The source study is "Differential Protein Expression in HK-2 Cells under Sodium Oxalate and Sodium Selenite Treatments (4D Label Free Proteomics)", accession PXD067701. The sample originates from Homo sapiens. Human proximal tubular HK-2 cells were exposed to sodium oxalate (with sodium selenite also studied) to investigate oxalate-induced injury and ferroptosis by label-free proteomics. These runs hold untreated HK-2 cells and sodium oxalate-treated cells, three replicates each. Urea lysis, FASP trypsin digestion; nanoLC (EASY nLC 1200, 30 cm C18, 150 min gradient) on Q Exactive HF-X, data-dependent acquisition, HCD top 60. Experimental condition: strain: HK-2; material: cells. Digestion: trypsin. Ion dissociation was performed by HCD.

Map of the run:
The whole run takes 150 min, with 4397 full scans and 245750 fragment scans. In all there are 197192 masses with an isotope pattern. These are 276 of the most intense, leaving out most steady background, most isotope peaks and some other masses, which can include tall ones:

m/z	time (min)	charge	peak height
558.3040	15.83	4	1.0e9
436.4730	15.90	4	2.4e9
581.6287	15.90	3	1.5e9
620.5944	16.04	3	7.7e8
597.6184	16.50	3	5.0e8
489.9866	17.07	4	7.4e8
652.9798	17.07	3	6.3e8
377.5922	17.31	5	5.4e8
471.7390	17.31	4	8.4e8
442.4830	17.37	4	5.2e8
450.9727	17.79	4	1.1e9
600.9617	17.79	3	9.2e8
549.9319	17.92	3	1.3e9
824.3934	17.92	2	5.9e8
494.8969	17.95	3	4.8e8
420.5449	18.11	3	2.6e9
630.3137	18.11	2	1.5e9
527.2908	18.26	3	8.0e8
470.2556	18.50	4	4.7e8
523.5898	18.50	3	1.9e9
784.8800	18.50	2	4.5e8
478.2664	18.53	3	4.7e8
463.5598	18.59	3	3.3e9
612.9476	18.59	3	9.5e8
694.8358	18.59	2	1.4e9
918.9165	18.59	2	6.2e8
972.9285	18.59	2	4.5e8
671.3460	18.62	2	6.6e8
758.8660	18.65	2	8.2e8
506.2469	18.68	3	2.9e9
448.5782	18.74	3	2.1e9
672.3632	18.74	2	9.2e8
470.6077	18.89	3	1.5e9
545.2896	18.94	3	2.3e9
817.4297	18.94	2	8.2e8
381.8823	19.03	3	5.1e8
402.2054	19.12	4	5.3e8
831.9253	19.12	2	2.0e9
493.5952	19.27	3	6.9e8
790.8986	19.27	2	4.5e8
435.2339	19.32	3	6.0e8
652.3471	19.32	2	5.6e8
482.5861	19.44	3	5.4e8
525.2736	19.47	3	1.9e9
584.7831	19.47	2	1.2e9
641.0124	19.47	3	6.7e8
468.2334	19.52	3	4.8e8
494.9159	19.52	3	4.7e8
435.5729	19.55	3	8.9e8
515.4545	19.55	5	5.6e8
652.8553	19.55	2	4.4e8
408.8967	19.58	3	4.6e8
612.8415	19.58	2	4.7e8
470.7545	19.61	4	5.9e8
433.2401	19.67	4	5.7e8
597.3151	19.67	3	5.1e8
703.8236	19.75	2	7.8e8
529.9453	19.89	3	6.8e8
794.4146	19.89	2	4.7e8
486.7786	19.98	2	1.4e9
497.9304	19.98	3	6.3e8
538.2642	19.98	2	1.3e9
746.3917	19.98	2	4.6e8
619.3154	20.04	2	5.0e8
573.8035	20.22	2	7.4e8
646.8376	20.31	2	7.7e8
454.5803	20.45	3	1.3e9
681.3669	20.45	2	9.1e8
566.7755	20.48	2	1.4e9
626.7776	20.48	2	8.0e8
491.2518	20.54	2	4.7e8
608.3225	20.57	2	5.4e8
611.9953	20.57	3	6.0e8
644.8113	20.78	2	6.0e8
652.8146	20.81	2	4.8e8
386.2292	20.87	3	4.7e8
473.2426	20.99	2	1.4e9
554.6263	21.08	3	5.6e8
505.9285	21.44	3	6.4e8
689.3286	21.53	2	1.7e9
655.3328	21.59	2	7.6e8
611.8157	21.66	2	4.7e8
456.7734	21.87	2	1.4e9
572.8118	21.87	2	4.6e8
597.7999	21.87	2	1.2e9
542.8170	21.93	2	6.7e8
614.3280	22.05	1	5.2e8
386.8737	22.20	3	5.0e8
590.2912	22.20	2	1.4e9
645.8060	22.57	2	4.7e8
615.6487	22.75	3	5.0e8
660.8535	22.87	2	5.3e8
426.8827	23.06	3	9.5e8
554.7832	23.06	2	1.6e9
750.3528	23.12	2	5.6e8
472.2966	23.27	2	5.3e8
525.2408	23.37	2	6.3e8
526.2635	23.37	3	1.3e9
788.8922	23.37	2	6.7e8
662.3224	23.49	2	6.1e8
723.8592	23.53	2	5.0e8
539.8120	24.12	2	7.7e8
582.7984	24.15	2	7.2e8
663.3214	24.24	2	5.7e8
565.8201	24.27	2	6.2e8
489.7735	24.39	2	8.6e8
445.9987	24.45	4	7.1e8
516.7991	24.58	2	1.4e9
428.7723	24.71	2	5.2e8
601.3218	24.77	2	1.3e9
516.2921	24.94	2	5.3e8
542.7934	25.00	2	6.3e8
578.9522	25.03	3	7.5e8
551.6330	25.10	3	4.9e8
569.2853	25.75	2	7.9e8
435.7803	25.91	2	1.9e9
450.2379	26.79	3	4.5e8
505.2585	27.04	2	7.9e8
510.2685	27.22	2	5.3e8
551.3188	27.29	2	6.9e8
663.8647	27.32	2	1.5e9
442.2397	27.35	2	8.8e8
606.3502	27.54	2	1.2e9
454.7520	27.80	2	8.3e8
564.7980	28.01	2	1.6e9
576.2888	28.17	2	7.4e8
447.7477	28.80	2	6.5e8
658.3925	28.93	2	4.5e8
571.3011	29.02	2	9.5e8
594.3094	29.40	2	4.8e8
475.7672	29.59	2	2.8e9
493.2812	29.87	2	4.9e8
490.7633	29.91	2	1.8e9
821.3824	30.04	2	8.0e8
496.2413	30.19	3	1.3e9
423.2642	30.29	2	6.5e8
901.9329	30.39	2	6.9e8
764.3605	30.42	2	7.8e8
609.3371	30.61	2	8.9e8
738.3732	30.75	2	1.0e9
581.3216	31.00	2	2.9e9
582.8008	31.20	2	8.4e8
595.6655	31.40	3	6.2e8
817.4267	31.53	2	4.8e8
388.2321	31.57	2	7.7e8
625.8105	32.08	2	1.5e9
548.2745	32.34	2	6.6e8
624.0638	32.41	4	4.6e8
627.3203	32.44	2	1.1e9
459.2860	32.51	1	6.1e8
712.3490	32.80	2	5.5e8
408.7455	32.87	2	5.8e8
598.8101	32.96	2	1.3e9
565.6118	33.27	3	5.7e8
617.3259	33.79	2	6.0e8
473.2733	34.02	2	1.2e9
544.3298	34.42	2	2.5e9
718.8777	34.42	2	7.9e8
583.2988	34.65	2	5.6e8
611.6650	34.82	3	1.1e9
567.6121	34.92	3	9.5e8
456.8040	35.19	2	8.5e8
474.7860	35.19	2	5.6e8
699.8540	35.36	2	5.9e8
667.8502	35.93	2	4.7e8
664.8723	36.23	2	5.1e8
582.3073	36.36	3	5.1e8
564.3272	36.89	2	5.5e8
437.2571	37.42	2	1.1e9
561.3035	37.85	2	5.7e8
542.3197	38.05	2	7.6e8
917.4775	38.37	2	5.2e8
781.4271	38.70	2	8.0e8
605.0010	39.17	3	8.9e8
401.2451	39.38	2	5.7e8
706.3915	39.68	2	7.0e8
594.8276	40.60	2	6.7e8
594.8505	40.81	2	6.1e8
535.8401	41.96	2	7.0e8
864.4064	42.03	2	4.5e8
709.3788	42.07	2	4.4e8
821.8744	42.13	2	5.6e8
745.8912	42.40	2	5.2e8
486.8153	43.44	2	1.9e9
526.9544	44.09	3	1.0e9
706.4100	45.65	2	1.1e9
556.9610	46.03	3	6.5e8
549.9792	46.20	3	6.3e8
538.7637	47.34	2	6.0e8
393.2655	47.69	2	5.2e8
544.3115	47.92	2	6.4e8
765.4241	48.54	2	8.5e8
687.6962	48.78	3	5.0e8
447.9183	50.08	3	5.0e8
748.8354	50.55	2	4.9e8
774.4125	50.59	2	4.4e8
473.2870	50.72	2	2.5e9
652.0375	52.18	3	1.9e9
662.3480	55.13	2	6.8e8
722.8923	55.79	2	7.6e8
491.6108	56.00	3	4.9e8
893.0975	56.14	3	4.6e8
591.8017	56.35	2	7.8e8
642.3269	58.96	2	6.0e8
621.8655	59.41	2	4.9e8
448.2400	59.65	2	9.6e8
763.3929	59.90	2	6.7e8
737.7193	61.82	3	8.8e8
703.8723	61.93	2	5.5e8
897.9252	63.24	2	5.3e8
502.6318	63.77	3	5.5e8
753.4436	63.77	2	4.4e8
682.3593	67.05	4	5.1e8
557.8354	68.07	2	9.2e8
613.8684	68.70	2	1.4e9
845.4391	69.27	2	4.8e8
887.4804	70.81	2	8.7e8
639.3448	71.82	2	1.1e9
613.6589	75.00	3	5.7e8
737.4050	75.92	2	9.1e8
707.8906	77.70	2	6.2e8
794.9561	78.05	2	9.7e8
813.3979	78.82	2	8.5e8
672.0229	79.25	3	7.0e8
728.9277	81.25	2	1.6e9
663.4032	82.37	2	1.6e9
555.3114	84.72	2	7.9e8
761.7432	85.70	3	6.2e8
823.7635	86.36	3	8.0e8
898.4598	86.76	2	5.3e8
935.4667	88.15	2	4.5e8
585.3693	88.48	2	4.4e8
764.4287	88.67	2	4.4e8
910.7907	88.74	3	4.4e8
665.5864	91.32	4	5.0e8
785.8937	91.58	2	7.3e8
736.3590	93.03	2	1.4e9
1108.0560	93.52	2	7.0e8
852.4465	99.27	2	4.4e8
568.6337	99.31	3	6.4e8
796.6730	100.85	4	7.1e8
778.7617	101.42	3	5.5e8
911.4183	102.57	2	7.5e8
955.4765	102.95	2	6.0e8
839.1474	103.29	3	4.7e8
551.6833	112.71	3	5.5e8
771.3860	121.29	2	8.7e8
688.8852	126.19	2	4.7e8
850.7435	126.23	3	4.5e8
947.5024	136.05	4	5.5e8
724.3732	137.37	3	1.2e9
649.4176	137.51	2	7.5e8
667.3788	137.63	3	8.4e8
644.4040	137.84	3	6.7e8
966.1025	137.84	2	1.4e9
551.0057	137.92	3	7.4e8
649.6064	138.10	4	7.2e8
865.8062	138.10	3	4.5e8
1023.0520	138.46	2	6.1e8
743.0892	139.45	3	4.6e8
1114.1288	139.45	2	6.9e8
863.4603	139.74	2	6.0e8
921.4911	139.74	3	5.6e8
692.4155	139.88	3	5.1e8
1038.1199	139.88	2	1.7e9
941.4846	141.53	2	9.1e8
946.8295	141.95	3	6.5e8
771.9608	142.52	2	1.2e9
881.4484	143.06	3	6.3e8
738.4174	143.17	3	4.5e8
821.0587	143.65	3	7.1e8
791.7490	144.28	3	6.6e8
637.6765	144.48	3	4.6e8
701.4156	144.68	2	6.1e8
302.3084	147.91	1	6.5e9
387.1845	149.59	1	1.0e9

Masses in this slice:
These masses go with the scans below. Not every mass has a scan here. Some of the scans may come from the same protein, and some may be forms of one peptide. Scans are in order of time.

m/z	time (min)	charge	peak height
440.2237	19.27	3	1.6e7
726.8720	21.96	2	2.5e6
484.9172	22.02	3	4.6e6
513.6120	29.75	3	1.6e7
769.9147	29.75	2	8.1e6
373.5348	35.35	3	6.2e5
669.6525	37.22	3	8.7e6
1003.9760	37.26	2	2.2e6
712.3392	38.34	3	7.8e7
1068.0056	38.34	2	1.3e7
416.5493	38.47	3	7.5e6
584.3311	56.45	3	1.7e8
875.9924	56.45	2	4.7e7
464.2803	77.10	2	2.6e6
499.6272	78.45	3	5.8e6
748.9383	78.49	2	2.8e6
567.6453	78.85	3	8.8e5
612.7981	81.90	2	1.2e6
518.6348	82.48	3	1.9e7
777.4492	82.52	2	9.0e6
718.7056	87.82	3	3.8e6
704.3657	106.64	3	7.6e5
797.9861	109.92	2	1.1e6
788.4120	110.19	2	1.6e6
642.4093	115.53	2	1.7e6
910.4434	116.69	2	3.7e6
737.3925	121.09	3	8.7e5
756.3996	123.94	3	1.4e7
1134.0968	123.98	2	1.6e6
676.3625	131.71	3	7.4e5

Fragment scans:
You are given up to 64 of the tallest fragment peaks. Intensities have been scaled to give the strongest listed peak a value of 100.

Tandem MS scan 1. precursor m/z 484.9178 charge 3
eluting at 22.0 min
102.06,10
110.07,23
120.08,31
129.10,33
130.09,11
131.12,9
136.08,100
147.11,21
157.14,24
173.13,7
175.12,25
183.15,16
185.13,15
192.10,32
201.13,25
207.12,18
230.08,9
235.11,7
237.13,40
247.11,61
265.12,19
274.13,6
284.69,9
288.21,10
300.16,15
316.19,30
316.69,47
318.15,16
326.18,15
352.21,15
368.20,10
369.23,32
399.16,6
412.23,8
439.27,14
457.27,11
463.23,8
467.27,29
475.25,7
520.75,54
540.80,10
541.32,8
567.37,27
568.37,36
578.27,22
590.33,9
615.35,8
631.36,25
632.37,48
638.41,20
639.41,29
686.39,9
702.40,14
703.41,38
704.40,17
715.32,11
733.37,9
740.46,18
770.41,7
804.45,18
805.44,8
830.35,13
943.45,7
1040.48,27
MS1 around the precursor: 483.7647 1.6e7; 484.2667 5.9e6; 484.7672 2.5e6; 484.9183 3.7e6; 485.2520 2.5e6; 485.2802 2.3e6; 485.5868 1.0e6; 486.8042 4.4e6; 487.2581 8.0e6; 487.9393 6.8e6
Matched peaks:
147.11 → y1
578.27 → y5
715.32 → y6
830.35 → y7
943.45 → y8
1040.48 → y9
520.75 → y9^2
185.13 → b2
300.16 → b3
129.10 → y1-H2O
130.09 → y1-NH3
157.14 → a2
110.07 → H immonium
Rank 1: IADIPIDHPSC[Carbamidomethyl]SK (confident, 99%)
Source protein: Smad nuclear-interacting protein 1 (SNIP1, Q8TAD8)

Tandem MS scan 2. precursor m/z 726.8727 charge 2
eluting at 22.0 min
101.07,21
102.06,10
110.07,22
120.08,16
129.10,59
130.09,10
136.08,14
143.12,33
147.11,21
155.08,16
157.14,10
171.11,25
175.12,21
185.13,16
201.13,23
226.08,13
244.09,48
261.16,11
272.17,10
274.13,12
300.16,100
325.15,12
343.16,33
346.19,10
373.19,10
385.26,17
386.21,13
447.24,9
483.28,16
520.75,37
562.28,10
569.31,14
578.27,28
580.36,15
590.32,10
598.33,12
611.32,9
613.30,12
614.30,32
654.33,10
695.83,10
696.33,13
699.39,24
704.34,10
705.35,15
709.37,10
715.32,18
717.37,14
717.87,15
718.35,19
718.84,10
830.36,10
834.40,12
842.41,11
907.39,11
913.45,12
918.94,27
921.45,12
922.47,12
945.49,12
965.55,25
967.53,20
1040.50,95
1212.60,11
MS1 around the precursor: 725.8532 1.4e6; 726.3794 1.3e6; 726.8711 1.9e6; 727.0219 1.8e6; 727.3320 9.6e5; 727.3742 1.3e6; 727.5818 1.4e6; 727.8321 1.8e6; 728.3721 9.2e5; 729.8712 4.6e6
The same neutral mass as scan 1, at another charge and at about the same time. Recurring here: that scan's b2, b3, y1, y5, y6, y7, y9 and y9^2.
Matched peaks:
147.11 → y1
578.27 → y5
715.32 → y6
830.36 → y7
1040.50 → y9
520.75 → y9^2
185.13 → b2
300.16 → b3
129.10 → y1-H2O
130.09 → y1-NH3
157.14 → a2
717.87 → prec-H2O^2
718.35 → prec-NH3^2
110.07 → H immonium
Rank 1: IADIPIDHPSC[Carbamidomethyl]SK (confident, 99%)
Source protein: Smad nuclear-interacting protein 1 (SNIP1, Q8TAD8)
Another precursor seems to contribute: QDVPGPASSGAAAASAHAADWNK [z=3] - b2 244.09, y2 261.16, b3 343.16, y3 447.24, y6 704.34, y12 1212.60

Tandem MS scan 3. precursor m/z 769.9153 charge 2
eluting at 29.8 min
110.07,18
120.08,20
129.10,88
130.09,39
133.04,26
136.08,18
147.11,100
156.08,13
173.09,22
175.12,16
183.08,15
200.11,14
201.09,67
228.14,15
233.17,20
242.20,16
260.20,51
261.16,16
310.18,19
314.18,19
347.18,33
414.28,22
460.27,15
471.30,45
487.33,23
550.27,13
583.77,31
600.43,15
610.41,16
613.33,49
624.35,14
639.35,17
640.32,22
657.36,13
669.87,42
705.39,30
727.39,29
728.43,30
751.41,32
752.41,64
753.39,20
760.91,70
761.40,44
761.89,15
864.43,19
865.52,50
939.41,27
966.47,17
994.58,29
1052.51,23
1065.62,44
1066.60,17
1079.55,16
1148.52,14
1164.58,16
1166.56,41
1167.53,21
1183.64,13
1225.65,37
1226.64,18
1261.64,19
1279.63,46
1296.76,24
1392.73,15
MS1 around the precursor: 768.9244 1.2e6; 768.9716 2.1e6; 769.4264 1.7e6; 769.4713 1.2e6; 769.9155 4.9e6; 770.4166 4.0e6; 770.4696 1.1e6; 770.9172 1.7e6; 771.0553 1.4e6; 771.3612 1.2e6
Matched peaks:
147.11 → y1
260.20 → y2
487.33 → y4
994.58 → y8
1065.62 → y9
1225.65 → y10
613.33 → y10^2
669.87 → y11^2
705.39 → y12^2
201.09 → b2
314.18 → b3
939.41 → b8
1052.51 → b9
1166.56 → b10
583.77 → b10^2
1279.63 → b11
640.32 → b11^2
1392.73 → b12
129.10 → y1-H2O
130.09 → y1-NH3
183.08 → b2-H2O
1148.52 → b10-H2O
173.09 → a2
760.91 → prec-H2O^2
761.40 → prec-NH3^2
228.14 → internal-IN
110.07 → H immonium
133.04 → C(cam) immonium
Rank 1: EALC[Carbamidomethyl]AEHQINLIK (confident, 99%)
Source protein: Small ribosomal subunit protein eS12 (RPS12, P25398)

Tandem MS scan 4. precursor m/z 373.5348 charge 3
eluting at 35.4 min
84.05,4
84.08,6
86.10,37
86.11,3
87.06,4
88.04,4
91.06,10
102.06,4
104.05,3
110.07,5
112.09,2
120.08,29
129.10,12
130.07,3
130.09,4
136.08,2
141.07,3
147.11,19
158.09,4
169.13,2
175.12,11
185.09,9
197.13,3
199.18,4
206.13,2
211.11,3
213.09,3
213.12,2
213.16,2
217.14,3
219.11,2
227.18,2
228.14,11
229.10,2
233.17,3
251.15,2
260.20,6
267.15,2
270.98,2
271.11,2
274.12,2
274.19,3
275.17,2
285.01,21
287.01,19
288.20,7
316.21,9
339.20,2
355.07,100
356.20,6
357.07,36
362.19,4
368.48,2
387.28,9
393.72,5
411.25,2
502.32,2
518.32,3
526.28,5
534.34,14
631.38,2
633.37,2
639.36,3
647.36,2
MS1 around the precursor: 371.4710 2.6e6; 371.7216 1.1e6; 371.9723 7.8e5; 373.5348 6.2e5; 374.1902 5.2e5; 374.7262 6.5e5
Matched peaks:
175.12 → y1
274.19 → y2
411.25 → y3
206.13 → y3^2
526.28 → y4
639.36 → y5
393.72 → y6^2
87.06 → a1
158.09 → a2
86.10 → L/I immonium
88.04 → D immonium
110.07 → H immonium
112.09 → R-NH3 immonium
120.08 → F immonium
Rank 1: NAFFLDHVR (likely, 80%)
Source protein: Unconventional myosin-Ic (MYO1C, O00159), if the peptide is right

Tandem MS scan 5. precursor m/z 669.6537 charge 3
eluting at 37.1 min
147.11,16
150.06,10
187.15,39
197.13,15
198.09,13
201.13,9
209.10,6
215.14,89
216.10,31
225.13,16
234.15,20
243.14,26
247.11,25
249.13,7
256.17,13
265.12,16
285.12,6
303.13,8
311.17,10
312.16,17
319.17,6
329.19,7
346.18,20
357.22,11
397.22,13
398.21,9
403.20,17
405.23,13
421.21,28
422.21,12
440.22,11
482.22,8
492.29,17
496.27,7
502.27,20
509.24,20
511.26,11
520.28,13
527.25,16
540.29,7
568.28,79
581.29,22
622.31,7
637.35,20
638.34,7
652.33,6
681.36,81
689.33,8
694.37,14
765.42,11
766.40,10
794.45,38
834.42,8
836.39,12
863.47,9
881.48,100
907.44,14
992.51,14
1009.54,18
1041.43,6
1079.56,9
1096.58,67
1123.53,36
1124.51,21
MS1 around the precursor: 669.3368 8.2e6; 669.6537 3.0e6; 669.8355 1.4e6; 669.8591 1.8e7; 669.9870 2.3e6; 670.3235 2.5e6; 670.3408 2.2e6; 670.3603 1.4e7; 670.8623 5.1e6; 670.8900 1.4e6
Matched peaks:
147.11 → y1
540.29 → y4
637.35 → y5
319.17 → y5^2
766.40 → y6
1041.43 → y8
209.10 → b2
482.22 → b4
581.29 → b5
694.37 → b6
765.42 → b7
Rank 1: AHLC[Carbamidomethyl]VLASNC[Carbamidomethyl]DEPMYVK (probable, 90%)
Source protein: Small ribosomal subunit protein eS12 (RPS12, P25398)

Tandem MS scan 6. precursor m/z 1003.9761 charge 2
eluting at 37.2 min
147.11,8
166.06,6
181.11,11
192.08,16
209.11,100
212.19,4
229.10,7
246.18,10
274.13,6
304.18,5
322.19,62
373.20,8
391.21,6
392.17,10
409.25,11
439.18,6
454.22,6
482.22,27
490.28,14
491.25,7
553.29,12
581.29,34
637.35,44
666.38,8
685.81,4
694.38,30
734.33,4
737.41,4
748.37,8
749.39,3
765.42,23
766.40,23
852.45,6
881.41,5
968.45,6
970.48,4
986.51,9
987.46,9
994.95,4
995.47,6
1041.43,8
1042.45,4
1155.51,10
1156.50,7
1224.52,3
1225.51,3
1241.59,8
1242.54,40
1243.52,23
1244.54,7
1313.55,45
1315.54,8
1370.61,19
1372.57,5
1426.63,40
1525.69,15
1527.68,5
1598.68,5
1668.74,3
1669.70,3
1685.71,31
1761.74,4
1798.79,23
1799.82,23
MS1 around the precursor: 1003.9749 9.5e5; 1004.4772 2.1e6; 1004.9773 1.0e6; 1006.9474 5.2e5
Same neutral mass as scan 5, in a different charge state and at about the same time. The peaks in common include that scan's b4, b5, b6, b7, y1, y5, y6 and y8.
Matched peaks:
147.11 → y1
246.18 → y2
409.25 → y3
637.35 → y5
766.40 → y6
881.41 → y7
1041.43 → y8
1155.51 → y9
1242.54 → y10
1313.55 → y11
1426.63 → y12
1525.69 → y13
1685.71 → y14
1798.79 → y15
968.45 → y16^2
209.11 → b2
322.19 → b3
482.22 → b4
581.29 → b5
694.38 → b6
765.42 → b7
852.45 → b8
1370.61 → b12
685.81 → b12^2
734.33 → b13^2
1598.68 → b14
1761.74 → b15
748.37 → y6-H2O
1225.51 → y10-NH3
1668.74 → y14-NH3
304.18 → b3-H2O
1224.52 → b11-NH3
181.11 → a2
553.29 → a5
666.38 → a6
994.95 → prec-H2O^2
995.47 → prec-NH3^2
229.10 → internal-PM
274.13 → internal-LC[Carbamidomethyl]
392.17 → internal-PMY
Rank 1: AHLC[Carbamidomethyl]VLASNC[Carbamidomethyl]DEPMYVK (confident, 99%)
Source protein: Small ribosomal subunit protein eS12 (RPS12, P25398)

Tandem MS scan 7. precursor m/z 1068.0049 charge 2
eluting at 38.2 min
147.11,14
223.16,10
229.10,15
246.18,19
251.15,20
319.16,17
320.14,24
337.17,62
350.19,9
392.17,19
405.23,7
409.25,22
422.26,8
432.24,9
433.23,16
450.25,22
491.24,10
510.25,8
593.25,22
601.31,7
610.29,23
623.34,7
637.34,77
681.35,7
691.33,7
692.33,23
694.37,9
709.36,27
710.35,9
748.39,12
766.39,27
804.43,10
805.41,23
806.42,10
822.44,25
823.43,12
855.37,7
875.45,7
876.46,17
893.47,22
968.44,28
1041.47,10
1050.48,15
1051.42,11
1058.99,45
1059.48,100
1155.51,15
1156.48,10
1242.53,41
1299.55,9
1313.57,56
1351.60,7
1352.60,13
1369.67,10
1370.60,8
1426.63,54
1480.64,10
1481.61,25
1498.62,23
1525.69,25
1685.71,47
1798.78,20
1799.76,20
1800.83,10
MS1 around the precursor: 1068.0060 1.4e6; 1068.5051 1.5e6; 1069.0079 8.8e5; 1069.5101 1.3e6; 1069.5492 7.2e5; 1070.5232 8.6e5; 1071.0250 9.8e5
Against scan 5, the neutral mass is about 128.06 Da heavier. The peaks in common include scan 5's y1, y5 and y6. Shifted by that mass: that scan's b2 to 337.17 (b3 here), b4 to 610.29 (b5 here), b5 to 709.36 (b6 here), b6 to 822.44 (b7 here), b7 to 893.47 (b8 here).
Matched peaks:
147.11 → y1
246.18 → y2
409.25 → y3
637.34 → y5
766.39 → y6
1155.51 → y9
1242.53 → y10
1313.57 → y11
1426.63 → y12
1525.69 → y13
1685.71 → y14
1798.78 → y15
968.44 → y16^2
337.17 → b3
450.25 → b4
610.29 → b5
709.36 → b6
822.44 → b7
893.47 → b8
1498.62 → b13
748.39 → y6-H2O
319.16 → b3-H2O
320.14 → b3-NH3
432.24 → b4-H2O
433.23 → b4-NH3
593.25 → b5-NH3
691.33 → b6-H2O
692.33 → b6-NH3
804.43 → b7-H2O
805.41 → b7-NH3
875.45 → b8-H2O
876.46 → b8-NH3
1351.60 → b12-H2O
1352.60 → b12-NH3
1480.64 → b13-H2O
1481.61 → b13-NH3
855.37 → b15-NH3^2
422.26 → a4
681.35 → a6
1058.99 → prec-H2O^2
1059.48 → prec-NH3^2
223.16 → internal-HL-CO
229.10 → internal-PM
251.15 → internal-HL
392.17 → internal-PMY
491.24 → internal-PMYV
Rank 1: QAHLC[Carbamidomethyl]VLASNC[Carbamidomethyl]DEPMYVK (confident, 99%)
Source protein: Small ribosomal subunit protein eS12 (RPS12, P25398)

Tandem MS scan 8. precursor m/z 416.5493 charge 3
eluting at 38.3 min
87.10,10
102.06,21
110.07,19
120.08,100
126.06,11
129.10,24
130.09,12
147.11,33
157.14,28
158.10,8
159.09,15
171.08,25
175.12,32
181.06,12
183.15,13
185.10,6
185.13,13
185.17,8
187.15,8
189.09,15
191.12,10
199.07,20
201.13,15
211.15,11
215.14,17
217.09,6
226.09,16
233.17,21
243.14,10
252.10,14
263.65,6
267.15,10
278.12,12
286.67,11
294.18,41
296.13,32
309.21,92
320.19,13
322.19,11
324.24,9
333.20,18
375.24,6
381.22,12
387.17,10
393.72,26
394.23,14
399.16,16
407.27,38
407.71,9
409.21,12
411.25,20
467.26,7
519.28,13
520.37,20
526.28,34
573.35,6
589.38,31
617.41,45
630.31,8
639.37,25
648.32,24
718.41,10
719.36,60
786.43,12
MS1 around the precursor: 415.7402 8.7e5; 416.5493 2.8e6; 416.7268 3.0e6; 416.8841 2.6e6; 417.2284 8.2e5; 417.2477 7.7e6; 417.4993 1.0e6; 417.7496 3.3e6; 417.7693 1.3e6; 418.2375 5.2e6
Matched peaks:
175.12 → y1
411.25 → y3
526.28 → y4
263.65 → y4^2
639.37 → y5
320.19 → y5^2
786.43 → y6
393.72 → y6^2
467.26 → y7^2
158.10 → y1-NH3
394.23 → y3-NH3
226.09 → b2-H2O
102.06 → a1
110.07 → H immonium
120.08 → F immonium
Rank 1: ENAFFLDHVR (confident, 99%)
Source protein: Unconventional myosin-Ic (MYO1C, O00159)

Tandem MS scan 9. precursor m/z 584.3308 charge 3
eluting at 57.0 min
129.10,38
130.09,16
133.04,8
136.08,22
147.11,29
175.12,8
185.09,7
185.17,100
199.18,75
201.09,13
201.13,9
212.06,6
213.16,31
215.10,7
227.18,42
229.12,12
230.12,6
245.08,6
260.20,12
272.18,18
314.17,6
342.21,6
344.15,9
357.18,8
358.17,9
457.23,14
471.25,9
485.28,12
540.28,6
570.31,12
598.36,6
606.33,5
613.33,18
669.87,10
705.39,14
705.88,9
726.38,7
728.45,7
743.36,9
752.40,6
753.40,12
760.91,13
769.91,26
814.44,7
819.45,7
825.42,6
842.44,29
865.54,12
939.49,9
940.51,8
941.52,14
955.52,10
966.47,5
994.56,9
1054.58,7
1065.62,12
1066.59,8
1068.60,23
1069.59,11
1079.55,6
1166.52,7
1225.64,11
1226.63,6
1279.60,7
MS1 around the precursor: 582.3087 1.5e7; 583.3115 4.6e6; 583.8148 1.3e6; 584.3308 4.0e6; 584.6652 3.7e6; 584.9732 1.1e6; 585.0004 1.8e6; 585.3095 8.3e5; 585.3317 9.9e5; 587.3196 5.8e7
Relative to scan 3, the neutral mass is about 212.15 Da heavier. The peaks in common include scan 3's y1, y2, y9, y10, y10^2, y11^2 and y12^2.
Matched peaks:
147.11 → y1
260.20 → y2
865.54 → y7
1065.62 → y9
1225.64 → y10
613.33 → y10^2
669.87 → y11^2
705.39 → y12^2
769.91 → y13^2
819.45 → y14^2
213.16 → b2
342.21 → b3
129.10 → y1-H2O
130.09 → y1-NH3
760.91 → y13-H2O^2
185.17 → a2
314.17 → internal-EAL
133.04 → C(cam) immonium
Rank 1: LVEALC[Carbamidomethyl]AEHQINLIK (confident, 99%)
Source protein: Small ribosomal subunit protein eS12 (RPS12, P25398)

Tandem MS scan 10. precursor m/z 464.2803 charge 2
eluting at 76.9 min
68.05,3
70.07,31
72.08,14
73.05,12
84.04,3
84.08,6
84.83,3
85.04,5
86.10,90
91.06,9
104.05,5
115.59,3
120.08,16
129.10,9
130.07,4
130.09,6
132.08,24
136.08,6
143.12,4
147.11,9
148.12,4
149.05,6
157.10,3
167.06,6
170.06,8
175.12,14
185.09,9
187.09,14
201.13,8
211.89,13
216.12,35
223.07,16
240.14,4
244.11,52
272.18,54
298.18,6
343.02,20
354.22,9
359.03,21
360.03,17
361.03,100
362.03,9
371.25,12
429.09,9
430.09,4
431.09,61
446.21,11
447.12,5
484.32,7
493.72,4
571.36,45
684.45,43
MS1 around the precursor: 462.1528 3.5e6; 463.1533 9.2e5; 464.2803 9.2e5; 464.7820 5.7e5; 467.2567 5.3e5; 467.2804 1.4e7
Matched peaks:
175.12 → y1
371.25 → y3
484.32 → y4
571.36 → y5
684.45 → y6
244.11 → b2
354.22 → y3-NH3
216.12 → a2
298.18 → internal-SLP
70.07 → P immonium
72.08 → V immonium
86.10 → L/I immonium
Rank 1: GWLSLPVR (confident, 98%)
Source protein: Rho-associated protein kinase 2 (ROCK2, O75116)

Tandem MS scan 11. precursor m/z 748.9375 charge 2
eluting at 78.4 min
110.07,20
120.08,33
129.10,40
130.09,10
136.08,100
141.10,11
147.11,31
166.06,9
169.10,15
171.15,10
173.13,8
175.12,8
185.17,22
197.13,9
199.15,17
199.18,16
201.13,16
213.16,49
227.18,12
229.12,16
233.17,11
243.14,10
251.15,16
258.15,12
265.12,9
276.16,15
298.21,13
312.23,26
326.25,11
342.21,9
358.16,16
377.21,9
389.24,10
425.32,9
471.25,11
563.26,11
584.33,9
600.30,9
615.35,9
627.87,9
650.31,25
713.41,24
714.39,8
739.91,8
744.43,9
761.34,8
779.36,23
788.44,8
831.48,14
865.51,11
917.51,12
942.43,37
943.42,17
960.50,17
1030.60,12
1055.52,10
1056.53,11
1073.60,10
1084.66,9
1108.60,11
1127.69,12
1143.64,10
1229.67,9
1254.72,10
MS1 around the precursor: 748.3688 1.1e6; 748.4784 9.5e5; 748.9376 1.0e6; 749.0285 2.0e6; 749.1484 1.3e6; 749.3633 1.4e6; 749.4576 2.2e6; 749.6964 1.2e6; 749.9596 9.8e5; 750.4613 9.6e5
Matched peaks:
147.11 → y1
276.16 → y2
389.24 → y3
865.51 → y7
1229.67 → y11
615.35 → y11^2
713.41 → y13^2
169.10 → b2
1108.60 → b11
129.10 → y1-H2O
130.09 → y1-NH3
141.10 → a2
739.91 → prec-H2O^2
110.07 → H immonium
136.08 → Y immonium
Rank 1: APVGGHILSYLLEK (confident, 99%)
Source protein: Unconventional myosin-Ic (MYO1C, O00159)

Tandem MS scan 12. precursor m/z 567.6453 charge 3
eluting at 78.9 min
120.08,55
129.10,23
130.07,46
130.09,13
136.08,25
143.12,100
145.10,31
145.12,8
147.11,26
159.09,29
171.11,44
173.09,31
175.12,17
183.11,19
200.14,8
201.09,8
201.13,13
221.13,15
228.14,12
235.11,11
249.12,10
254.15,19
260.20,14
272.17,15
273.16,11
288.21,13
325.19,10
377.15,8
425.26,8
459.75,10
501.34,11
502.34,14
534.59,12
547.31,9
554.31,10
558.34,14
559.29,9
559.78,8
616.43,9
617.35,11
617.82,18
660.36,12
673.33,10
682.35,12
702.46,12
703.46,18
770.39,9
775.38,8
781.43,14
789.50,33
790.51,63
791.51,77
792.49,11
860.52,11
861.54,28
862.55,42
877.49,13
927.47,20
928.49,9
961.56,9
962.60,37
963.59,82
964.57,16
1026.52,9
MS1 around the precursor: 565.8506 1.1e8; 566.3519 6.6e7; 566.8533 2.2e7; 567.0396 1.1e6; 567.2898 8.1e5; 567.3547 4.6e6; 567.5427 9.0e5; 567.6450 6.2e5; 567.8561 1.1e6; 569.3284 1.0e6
Matched peaks:
425.26 → y3
927.47 → y8
1026.52 → y9
201.09 → b2
254.15 → y4-NH3^2
173.09 → a2
120.08 → F immonium
Rank 1: EALITFVSDNSVLHR (unlikely, 25%)
Source protein: Choline transporter-like protein 1 (SLC44A1, Q8WWI5), if the peptide is right

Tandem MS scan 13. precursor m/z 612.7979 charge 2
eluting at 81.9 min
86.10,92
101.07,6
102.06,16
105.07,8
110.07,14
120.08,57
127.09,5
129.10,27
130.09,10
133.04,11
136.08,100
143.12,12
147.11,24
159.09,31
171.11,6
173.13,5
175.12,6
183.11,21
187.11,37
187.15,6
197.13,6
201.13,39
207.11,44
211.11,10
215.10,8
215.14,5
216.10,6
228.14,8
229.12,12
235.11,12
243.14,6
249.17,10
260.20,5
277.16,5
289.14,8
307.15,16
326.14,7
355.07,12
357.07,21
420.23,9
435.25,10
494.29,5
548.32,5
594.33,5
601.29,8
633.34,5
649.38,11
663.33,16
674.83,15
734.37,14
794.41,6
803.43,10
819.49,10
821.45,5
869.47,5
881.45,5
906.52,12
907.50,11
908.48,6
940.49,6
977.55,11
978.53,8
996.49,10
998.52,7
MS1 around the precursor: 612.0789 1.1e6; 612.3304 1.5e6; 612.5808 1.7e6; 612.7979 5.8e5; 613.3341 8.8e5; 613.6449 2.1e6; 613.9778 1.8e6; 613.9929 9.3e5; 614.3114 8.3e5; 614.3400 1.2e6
Matched peaks:
147.11 → y1
307.15 → y2
420.23 → y3
663.33 → y5
734.37 → y6
881.45 → y7
229.12 → b2
129.10 → y1-H2O
130.09 → y1-NH3
289.14 → y2-H2O
211.11 → b2-H2O
326.14 → b3-H2O
102.06 → a1
201.13 → a2
86.10 → L/I immonium
120.08 → F immonium
133.04 → C(cam) immonium
159.09 → W immonium
Rank 1: EVDFAGWLC[Carbamidomethyl]K (confident, 99%)
Source protein: Dual specificity mitogen-activated protein kinase kinase 2 (MAP2K2, P36507)

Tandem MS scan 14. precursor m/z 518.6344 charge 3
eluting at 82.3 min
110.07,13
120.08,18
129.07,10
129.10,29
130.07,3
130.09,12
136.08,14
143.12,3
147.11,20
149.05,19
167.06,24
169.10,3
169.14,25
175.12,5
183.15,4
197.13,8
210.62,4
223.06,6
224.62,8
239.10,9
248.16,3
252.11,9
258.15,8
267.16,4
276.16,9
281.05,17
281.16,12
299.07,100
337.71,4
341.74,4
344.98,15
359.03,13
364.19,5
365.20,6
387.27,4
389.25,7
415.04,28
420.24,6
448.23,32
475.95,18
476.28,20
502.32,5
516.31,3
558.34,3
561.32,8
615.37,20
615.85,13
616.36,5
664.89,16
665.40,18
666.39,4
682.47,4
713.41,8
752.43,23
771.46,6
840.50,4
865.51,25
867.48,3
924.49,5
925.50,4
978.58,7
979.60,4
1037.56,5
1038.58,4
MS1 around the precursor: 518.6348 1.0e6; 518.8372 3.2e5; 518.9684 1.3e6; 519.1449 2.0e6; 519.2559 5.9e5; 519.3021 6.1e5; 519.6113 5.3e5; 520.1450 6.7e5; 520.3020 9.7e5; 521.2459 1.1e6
Relative to scan 11, the neutral mass is about 57.02 Da heavier. Recurring here: that scan's y1, y2, y3, y7 and y13^2.
Matched peaks:
147.11 → y1
276.16 → y2
389.25 → y3
502.32 → y4
665.40 → y5
752.43 → y6
865.51 → y7
558.34 → y9^2
664.89 → y12^2
713.41 → y13^2
129.07 → b2
129.10 → y1-H2O
130.09 → y1-NH3
258.15 → y2-H2O
130.07 → y2-NH3^2
252.11 → internal-GGH
364.19 → internal-LSY
365.20 → internal-GGHI
448.23 → internal-PVGGH
561.32 → internal-PVGGHI
110.07 → H immonium
136.08 → Y immonium
Rank 1: GAPVGGHILSYLLEK (confident, 99%)
Source protein: Unconventional myosin-Ic (MYO1C, O00159)

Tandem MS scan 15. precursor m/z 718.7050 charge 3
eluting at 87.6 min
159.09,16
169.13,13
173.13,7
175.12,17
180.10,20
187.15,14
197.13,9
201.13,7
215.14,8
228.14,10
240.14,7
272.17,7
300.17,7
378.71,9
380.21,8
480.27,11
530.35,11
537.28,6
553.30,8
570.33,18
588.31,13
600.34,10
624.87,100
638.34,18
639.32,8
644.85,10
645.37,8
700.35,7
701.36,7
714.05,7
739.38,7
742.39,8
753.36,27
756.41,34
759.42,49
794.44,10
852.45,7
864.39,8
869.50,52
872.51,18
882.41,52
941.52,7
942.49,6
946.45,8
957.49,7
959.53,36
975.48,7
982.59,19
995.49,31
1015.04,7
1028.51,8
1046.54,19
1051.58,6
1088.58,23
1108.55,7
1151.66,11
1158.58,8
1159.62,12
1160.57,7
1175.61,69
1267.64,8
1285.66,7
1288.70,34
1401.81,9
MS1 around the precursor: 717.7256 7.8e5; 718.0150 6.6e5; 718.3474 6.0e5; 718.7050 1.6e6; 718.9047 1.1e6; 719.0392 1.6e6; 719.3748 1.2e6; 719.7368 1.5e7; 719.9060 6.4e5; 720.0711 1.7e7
Matched peaks:
175.12 → y1
537.28 → y4
638.34 → y5
753.36 → y6
882.41 → y7
995.49 → y8
1108.55 → y9
975.48 → b9
1046.54 → b10
1159.62 → b11
701.36 → b13^2
864.39 → y7-H2O
240.14 → b2-H2O
957.49 → b9-H2O
1028.51 → b10-H2O
Rank 1: EKPSFELSGALLEDTNTFR (probable, 90%)
Source protein: Smad nuclear-interacting protein 1 (SNIP1, Q8TAD8)

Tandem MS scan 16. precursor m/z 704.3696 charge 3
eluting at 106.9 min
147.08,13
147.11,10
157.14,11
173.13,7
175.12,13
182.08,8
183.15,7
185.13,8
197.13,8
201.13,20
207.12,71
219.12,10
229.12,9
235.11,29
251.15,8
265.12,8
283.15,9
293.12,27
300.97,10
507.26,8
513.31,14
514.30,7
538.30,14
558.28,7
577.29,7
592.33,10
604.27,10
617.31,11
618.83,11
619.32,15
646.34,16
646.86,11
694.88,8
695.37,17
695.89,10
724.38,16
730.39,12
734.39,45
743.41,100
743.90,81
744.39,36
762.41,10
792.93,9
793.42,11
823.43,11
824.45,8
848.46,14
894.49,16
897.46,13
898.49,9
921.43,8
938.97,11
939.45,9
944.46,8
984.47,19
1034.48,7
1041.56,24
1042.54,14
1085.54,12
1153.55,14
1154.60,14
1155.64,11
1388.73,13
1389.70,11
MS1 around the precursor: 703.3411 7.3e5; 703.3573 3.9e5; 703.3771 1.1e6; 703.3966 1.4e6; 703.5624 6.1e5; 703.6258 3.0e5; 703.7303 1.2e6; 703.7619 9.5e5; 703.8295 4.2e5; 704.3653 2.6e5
Matched peaks:
175.12 → y1
538.30 → y4
823.43 → y7
1154.60 → y10
646.34 → y11^2
1388.73 → y12
694.88 → y12^2
792.93 → y14^2
938.97 → y16^2
235.11 → b2
734.39 → y13-H2O^2
848.46 → y15-H2O^2
939.45 → b8-H2O
207.12 → a2
Rank 1: SFYEVPPHLFAVADTVYR (likely, 75%)
Source protein: Unconventional myosin-Ic (MYO1C, O00159), if the peptide is right

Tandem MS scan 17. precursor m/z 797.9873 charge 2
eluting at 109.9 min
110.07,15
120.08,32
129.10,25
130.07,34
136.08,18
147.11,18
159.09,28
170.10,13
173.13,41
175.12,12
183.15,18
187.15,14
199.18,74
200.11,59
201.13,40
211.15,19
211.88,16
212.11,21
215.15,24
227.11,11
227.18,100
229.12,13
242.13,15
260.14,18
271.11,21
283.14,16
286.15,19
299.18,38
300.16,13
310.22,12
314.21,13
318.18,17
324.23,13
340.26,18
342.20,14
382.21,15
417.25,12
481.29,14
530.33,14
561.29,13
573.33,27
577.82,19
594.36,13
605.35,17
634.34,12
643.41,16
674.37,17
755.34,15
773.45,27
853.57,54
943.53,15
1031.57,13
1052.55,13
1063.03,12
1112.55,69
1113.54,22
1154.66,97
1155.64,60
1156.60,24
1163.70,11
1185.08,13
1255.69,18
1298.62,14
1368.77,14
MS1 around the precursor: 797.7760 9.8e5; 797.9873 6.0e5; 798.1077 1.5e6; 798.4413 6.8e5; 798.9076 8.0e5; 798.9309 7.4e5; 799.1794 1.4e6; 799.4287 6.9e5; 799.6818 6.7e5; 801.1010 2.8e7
Matched peaks:
147.11 → y1
561.29 → y5
674.37 → y6
773.45 → y7
943.53 → y9
1154.66 → y11
577.82 → y11^2
1255.69 → y12
1368.77 → y13
227.18 → b2
340.26 → b3
129.10 → y1-H2O
201.13 → y2-NH3
199.18 → a2
283.14 → internal-PNA
342.20 → internal-IVE
594.36 → internal-PNAVVI
Rank 1: LLLTPNAVVIVEDAK (confident, 99%)
Source protein: Unconventional myosin-Ic (MYO1C, O00159)

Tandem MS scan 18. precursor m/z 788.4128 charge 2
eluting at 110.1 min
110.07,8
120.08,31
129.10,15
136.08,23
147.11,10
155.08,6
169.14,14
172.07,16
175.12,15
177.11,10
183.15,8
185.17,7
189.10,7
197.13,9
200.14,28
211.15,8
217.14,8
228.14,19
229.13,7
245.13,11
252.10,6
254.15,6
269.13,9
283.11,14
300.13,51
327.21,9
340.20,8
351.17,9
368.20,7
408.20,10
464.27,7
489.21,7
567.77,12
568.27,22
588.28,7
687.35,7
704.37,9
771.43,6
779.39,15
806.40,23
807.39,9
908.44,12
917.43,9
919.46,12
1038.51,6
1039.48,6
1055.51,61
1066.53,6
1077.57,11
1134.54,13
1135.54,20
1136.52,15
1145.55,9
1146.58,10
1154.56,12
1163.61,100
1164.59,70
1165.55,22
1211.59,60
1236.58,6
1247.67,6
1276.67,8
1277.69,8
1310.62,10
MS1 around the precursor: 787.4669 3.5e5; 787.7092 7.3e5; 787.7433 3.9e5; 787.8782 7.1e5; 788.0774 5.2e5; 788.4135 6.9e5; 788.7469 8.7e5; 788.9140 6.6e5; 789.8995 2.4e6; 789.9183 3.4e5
Matched peaks:
175.12 → y1
806.40 → y6
919.46 → y7
1066.53 → y8
1163.61 → y9
1276.67 → y10
172.07 → b2
300.13 → b3
1146.58 → y9-NH3
283.11 → b3-NH3
779.39 → prec-H2O^2
120.08 → F immonium
136.08 → Y immonium
Rank 1: GNQLPFIGFTYYR (confident, 99%)
Source protein: Rho-associated protein kinase 2 (ROCK2, O75116)

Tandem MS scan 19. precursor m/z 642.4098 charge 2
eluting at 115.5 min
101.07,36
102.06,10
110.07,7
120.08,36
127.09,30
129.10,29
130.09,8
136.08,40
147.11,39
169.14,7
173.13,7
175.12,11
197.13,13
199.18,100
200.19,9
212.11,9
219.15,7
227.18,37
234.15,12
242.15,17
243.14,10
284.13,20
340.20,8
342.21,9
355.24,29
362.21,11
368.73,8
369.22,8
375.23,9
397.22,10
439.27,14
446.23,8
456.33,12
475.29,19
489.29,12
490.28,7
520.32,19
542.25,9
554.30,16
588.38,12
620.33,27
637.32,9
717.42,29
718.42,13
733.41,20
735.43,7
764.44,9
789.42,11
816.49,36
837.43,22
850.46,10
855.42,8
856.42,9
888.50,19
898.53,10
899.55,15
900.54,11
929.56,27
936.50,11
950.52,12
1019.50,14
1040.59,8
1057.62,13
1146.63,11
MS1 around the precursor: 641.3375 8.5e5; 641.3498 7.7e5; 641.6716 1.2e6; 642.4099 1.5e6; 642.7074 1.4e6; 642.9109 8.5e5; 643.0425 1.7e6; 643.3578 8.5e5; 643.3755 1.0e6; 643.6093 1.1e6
Matched peaks:
234.15 → y2
362.21 → y3
475.29 → y4
588.38 → y5
717.42 → y6
816.49 → y7
929.56 → y8
1057.62 → y9
227.18 → b2
355.24 → b3
129.10 → y1-H2O
130.09 → y1-NH3
1040.59 → y9-NH3
520.32 → y9-H2O^2
199.18 → a2
101.07 → Q immonium
102.06 → E immonium
Rank 1: LLQLVEILQSK (confident, 99%)
Source protein: Unconventional myosin-Ic (MYO1C, O00159)

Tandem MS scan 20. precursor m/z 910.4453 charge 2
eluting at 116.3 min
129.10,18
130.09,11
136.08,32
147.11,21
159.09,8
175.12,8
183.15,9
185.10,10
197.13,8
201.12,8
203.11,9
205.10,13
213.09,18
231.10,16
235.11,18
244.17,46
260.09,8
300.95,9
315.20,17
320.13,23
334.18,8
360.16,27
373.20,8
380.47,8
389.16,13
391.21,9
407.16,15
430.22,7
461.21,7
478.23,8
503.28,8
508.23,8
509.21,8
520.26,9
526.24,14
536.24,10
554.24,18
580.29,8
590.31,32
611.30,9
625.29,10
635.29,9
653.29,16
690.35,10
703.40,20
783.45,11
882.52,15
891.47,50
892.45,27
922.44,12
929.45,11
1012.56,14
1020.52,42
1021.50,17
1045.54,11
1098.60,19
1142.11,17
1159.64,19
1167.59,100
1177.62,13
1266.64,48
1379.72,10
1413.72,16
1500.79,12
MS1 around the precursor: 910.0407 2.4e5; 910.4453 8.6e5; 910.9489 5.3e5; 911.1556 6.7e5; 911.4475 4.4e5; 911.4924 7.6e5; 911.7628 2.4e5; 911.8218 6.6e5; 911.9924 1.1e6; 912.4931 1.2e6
Matched peaks:
147.11 → y1
503.28 → y4
590.31 → y5
703.40 → y6
891.47 → y8
1020.52 → y9
1167.59 → y10
1266.64 → y11
1413.72 → y12
205.10 → b2
320.13 → b3
407.16 → b4
653.29 → b6
129.10 → y1-H2O
130.09 → y1-NH3
635.29 → b6-H2O
260.09 → internal-GDS
461.21 → internal-MLSE
Rank 1: FGDSFVFEGMLSEQVK (confident, 99%)
Source protein: Formylglycine-generating enzyme (SUMF1, Q8NBK3)

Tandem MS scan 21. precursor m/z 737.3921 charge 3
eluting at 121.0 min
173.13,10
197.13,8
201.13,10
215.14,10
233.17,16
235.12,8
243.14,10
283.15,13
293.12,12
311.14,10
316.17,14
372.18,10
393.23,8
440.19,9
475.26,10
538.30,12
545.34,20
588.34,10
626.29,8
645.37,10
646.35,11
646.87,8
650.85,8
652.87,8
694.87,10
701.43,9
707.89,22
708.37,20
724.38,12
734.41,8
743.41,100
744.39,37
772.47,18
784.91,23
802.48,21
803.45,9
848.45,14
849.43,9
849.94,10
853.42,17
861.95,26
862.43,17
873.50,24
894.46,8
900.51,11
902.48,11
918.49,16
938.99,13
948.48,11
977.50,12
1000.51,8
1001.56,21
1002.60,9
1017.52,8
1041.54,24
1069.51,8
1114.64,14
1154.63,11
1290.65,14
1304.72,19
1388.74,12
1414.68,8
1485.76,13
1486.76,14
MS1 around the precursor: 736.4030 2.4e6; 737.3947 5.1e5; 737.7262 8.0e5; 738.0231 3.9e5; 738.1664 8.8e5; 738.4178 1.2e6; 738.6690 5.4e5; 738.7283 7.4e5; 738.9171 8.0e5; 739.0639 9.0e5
Matched peaks:
538.30 → y4
724.38 → y6
894.46 → y8
1041.54 → y9
1154.63 → y10
646.35 → y11^2
1388.74 → y12
694.87 → y12^2
743.41 → y13^2
938.99 → y16^2
626.29 → b5
1486.76 → b13
848.45 → y15-H2O^2
316.17 → b3-H2O
Rank 1: VSFYEVPPHLFAVADTVYR (confident, 99%)
Source protein: Unconventional myosin-Ic (MYO1C, O00159)

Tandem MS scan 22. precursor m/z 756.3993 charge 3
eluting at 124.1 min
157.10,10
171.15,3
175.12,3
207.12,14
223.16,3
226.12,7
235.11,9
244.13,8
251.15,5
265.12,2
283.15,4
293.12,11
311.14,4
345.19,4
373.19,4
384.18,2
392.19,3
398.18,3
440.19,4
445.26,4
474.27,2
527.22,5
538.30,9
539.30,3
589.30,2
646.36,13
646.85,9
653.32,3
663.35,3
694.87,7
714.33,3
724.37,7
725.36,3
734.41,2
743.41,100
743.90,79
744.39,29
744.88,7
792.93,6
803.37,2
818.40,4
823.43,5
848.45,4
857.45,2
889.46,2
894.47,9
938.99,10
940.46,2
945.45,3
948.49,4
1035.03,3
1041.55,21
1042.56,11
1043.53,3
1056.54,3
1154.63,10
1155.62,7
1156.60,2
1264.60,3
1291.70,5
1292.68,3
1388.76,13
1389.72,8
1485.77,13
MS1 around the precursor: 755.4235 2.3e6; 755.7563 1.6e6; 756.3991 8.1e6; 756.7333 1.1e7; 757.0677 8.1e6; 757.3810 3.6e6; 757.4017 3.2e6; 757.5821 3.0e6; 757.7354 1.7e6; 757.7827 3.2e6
Against scan 21, this peptide measures about 57.02 Da heavier. The peaks in common include scan 21's y8, y9, y10, y11^2, y12, y12^2, y13^2 and y16^2.
Matched peaks:
175.12 → y1
538.30 → y4
653.32 → y5
724.37 → y6
823.43 → y7
894.47 → y8
1041.55 → y9
1154.63 → y10
1291.70 → y11
646.36 → y11^2
1388.76 → y12
694.87 → y12^2
1485.77 → y13
743.41 → y13^2
792.93 → y14^2
857.45 → y15^2
938.99 → y16^2
157.10 → b2
244.13 → b3
734.41 → y13-H2O^2
848.45 → y15-H2O^2
226.12 → b3-H2O
373.19 → b4-H2O
223.16 → internal-HL-CO
251.15 → internal-HL
265.12 → internal-YE-CO
283.15 → internal-FY-CO
293.12 → internal-YE
311.14 → internal-FY
392.19 → internal-YEV
398.18 → internal-SFY
440.19 → internal-FYE
445.26 → internal-PPHL
527.22 → internal-SFYE
Rank 1: GVSFYEVPPHLFAVADTVYR (confident, 99%)
Source protein: Unconventional myosin-Ic (MYO1C, O00159)

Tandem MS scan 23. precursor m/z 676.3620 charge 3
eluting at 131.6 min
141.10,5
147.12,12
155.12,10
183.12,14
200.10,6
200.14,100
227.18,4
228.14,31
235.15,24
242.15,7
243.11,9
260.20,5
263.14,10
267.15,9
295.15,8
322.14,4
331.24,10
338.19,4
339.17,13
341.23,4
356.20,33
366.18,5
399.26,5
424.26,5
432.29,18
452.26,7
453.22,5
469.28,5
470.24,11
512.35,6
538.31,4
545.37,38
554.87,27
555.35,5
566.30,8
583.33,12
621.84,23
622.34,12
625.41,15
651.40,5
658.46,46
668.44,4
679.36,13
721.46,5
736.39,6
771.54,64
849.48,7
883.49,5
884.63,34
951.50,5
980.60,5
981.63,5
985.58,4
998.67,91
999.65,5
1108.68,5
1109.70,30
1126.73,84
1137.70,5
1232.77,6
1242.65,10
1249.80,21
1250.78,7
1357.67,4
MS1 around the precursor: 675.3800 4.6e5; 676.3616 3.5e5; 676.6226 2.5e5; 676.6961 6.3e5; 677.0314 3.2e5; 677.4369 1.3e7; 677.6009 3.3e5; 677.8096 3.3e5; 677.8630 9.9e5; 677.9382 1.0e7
Matched peaks:
147.12 → y1
985.58 → y8
1242.65 → y10
621.84 → y10^2
1357.67 → y11
679.36 → y11^2
263.14 → b2
235.15 → a2
Rank 1: YVFFLDPC[Carbamidomethyl]NLDLINRK (probable, 90%)
Source protein: Choline transporter-like protein 1 (SLC44A1, Q8WWI5)

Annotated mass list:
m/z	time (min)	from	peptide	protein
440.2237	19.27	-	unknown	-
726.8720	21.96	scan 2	IADIPIDHPSC[Carbamidomethyl]SK	SNIP1
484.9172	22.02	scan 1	IADIPIDHPSC[Carbamidomethyl]SK	SNIP1
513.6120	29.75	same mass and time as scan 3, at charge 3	EALC[Carbamidomethyl]AEHQINLIK	RPS12
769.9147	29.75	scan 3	EALC[Carbamidomethyl]AEHQINLIK	RPS12
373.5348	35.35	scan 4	NAFFLDHVR (uncertain)	MYO1C, if the peptide is right
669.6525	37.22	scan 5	AHLC[Carbamidomethyl]VLASNC[Carbamidomethyl]DEPMYVK	RPS12
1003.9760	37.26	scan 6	AHLC[Carbamidomethyl]VLASNC[Carbamidomethyl]DEPMYVK	RPS12
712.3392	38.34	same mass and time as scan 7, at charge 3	QAHLC[Carbamidomethyl]VLASNC[Carbamidomethyl]DEPMYVK	RPS12
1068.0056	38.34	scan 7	QAHLC[Carbamidomethyl]VLASNC[Carbamidomethyl]DEPMYVK	RPS12
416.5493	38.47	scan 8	ENAFFLDHVR	MYO1C
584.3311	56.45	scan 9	LVEALC[Carbamidomethyl]AEHQINLIK	RPS12
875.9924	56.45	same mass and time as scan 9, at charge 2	LVEALC[Carbamidomethyl]AEHQINLIK	RPS12
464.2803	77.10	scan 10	GWLSLPVR	ROCK2
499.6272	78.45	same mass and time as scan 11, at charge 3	APVGGHILSYLLEK	MYO1C
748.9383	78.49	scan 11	APVGGHILSYLLEK	MYO1C
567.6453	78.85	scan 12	EALITFVSDNSVLHR (only a guess)	SLC44A1, if the peptide is right
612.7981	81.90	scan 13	EVDFAGWLC[Carbamidomethyl]K	MAP2K2
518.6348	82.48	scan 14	GAPVGGHILSYLLEK	MYO1C
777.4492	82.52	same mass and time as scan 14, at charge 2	GAPVGGHILSYLLEK	MYO1C
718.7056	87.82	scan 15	EKPSFELSGALLEDTNTFR	SNIP1
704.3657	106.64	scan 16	SFYEVPPHLFAVADTVYR (uncertain)	MYO1C, if the peptide is right
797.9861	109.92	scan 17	LLLTPNAVVIVEDAK	MYO1C
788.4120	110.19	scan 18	GNQLPFIGFTYYR	ROCK2
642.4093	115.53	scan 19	LLQLVEILQSK	MYO1C
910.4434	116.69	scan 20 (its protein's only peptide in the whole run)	FGDSFVFEGMLSEQVK	SUMF1 (rests on one peptide)
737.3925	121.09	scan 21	VSFYEVPPHLFAVADTVYR	MYO1C
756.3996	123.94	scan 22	GVSFYEVPPHLFAVADTVYR	MYO1C
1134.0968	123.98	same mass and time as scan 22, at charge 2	GVSFYEVPPHLFAVADTVYR	MYO1C
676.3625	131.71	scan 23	YVFFLDPC[Carbamidomethyl]NLDLINRK	SLC44A1

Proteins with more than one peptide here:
- Scans 1, 2 and 15: 2 peptides of Smad nuclear-interacting protein 1 (SNIP1, Q8TAD8). These scans cover residues 222-240 and 289-301 of its 396 residues.
- Scans 3, 5, 6, 7 and 9: 4 peptides of Small ribosomal subunit protein eS12 (RPS12, P25398). These scans cover residues 46-78 of its 132 residues.
- Scans 8, 11, 14, 17, 19, 21 and 22: 7 peptides of Unconventional myosin-Ic (MYO1C, O00159). These scans cover residues 106-125, 210-224, 608-618, 804-813 and 940-954 of its 1063 residues. Scans 4 and 16 may belong here too.
- Scans 10 and 18: 2 peptides of Rho-associated protein kinase 2 (ROCK2, O75116). These scans cover residues 405-417 and 1155-1162 of its 1388 residues.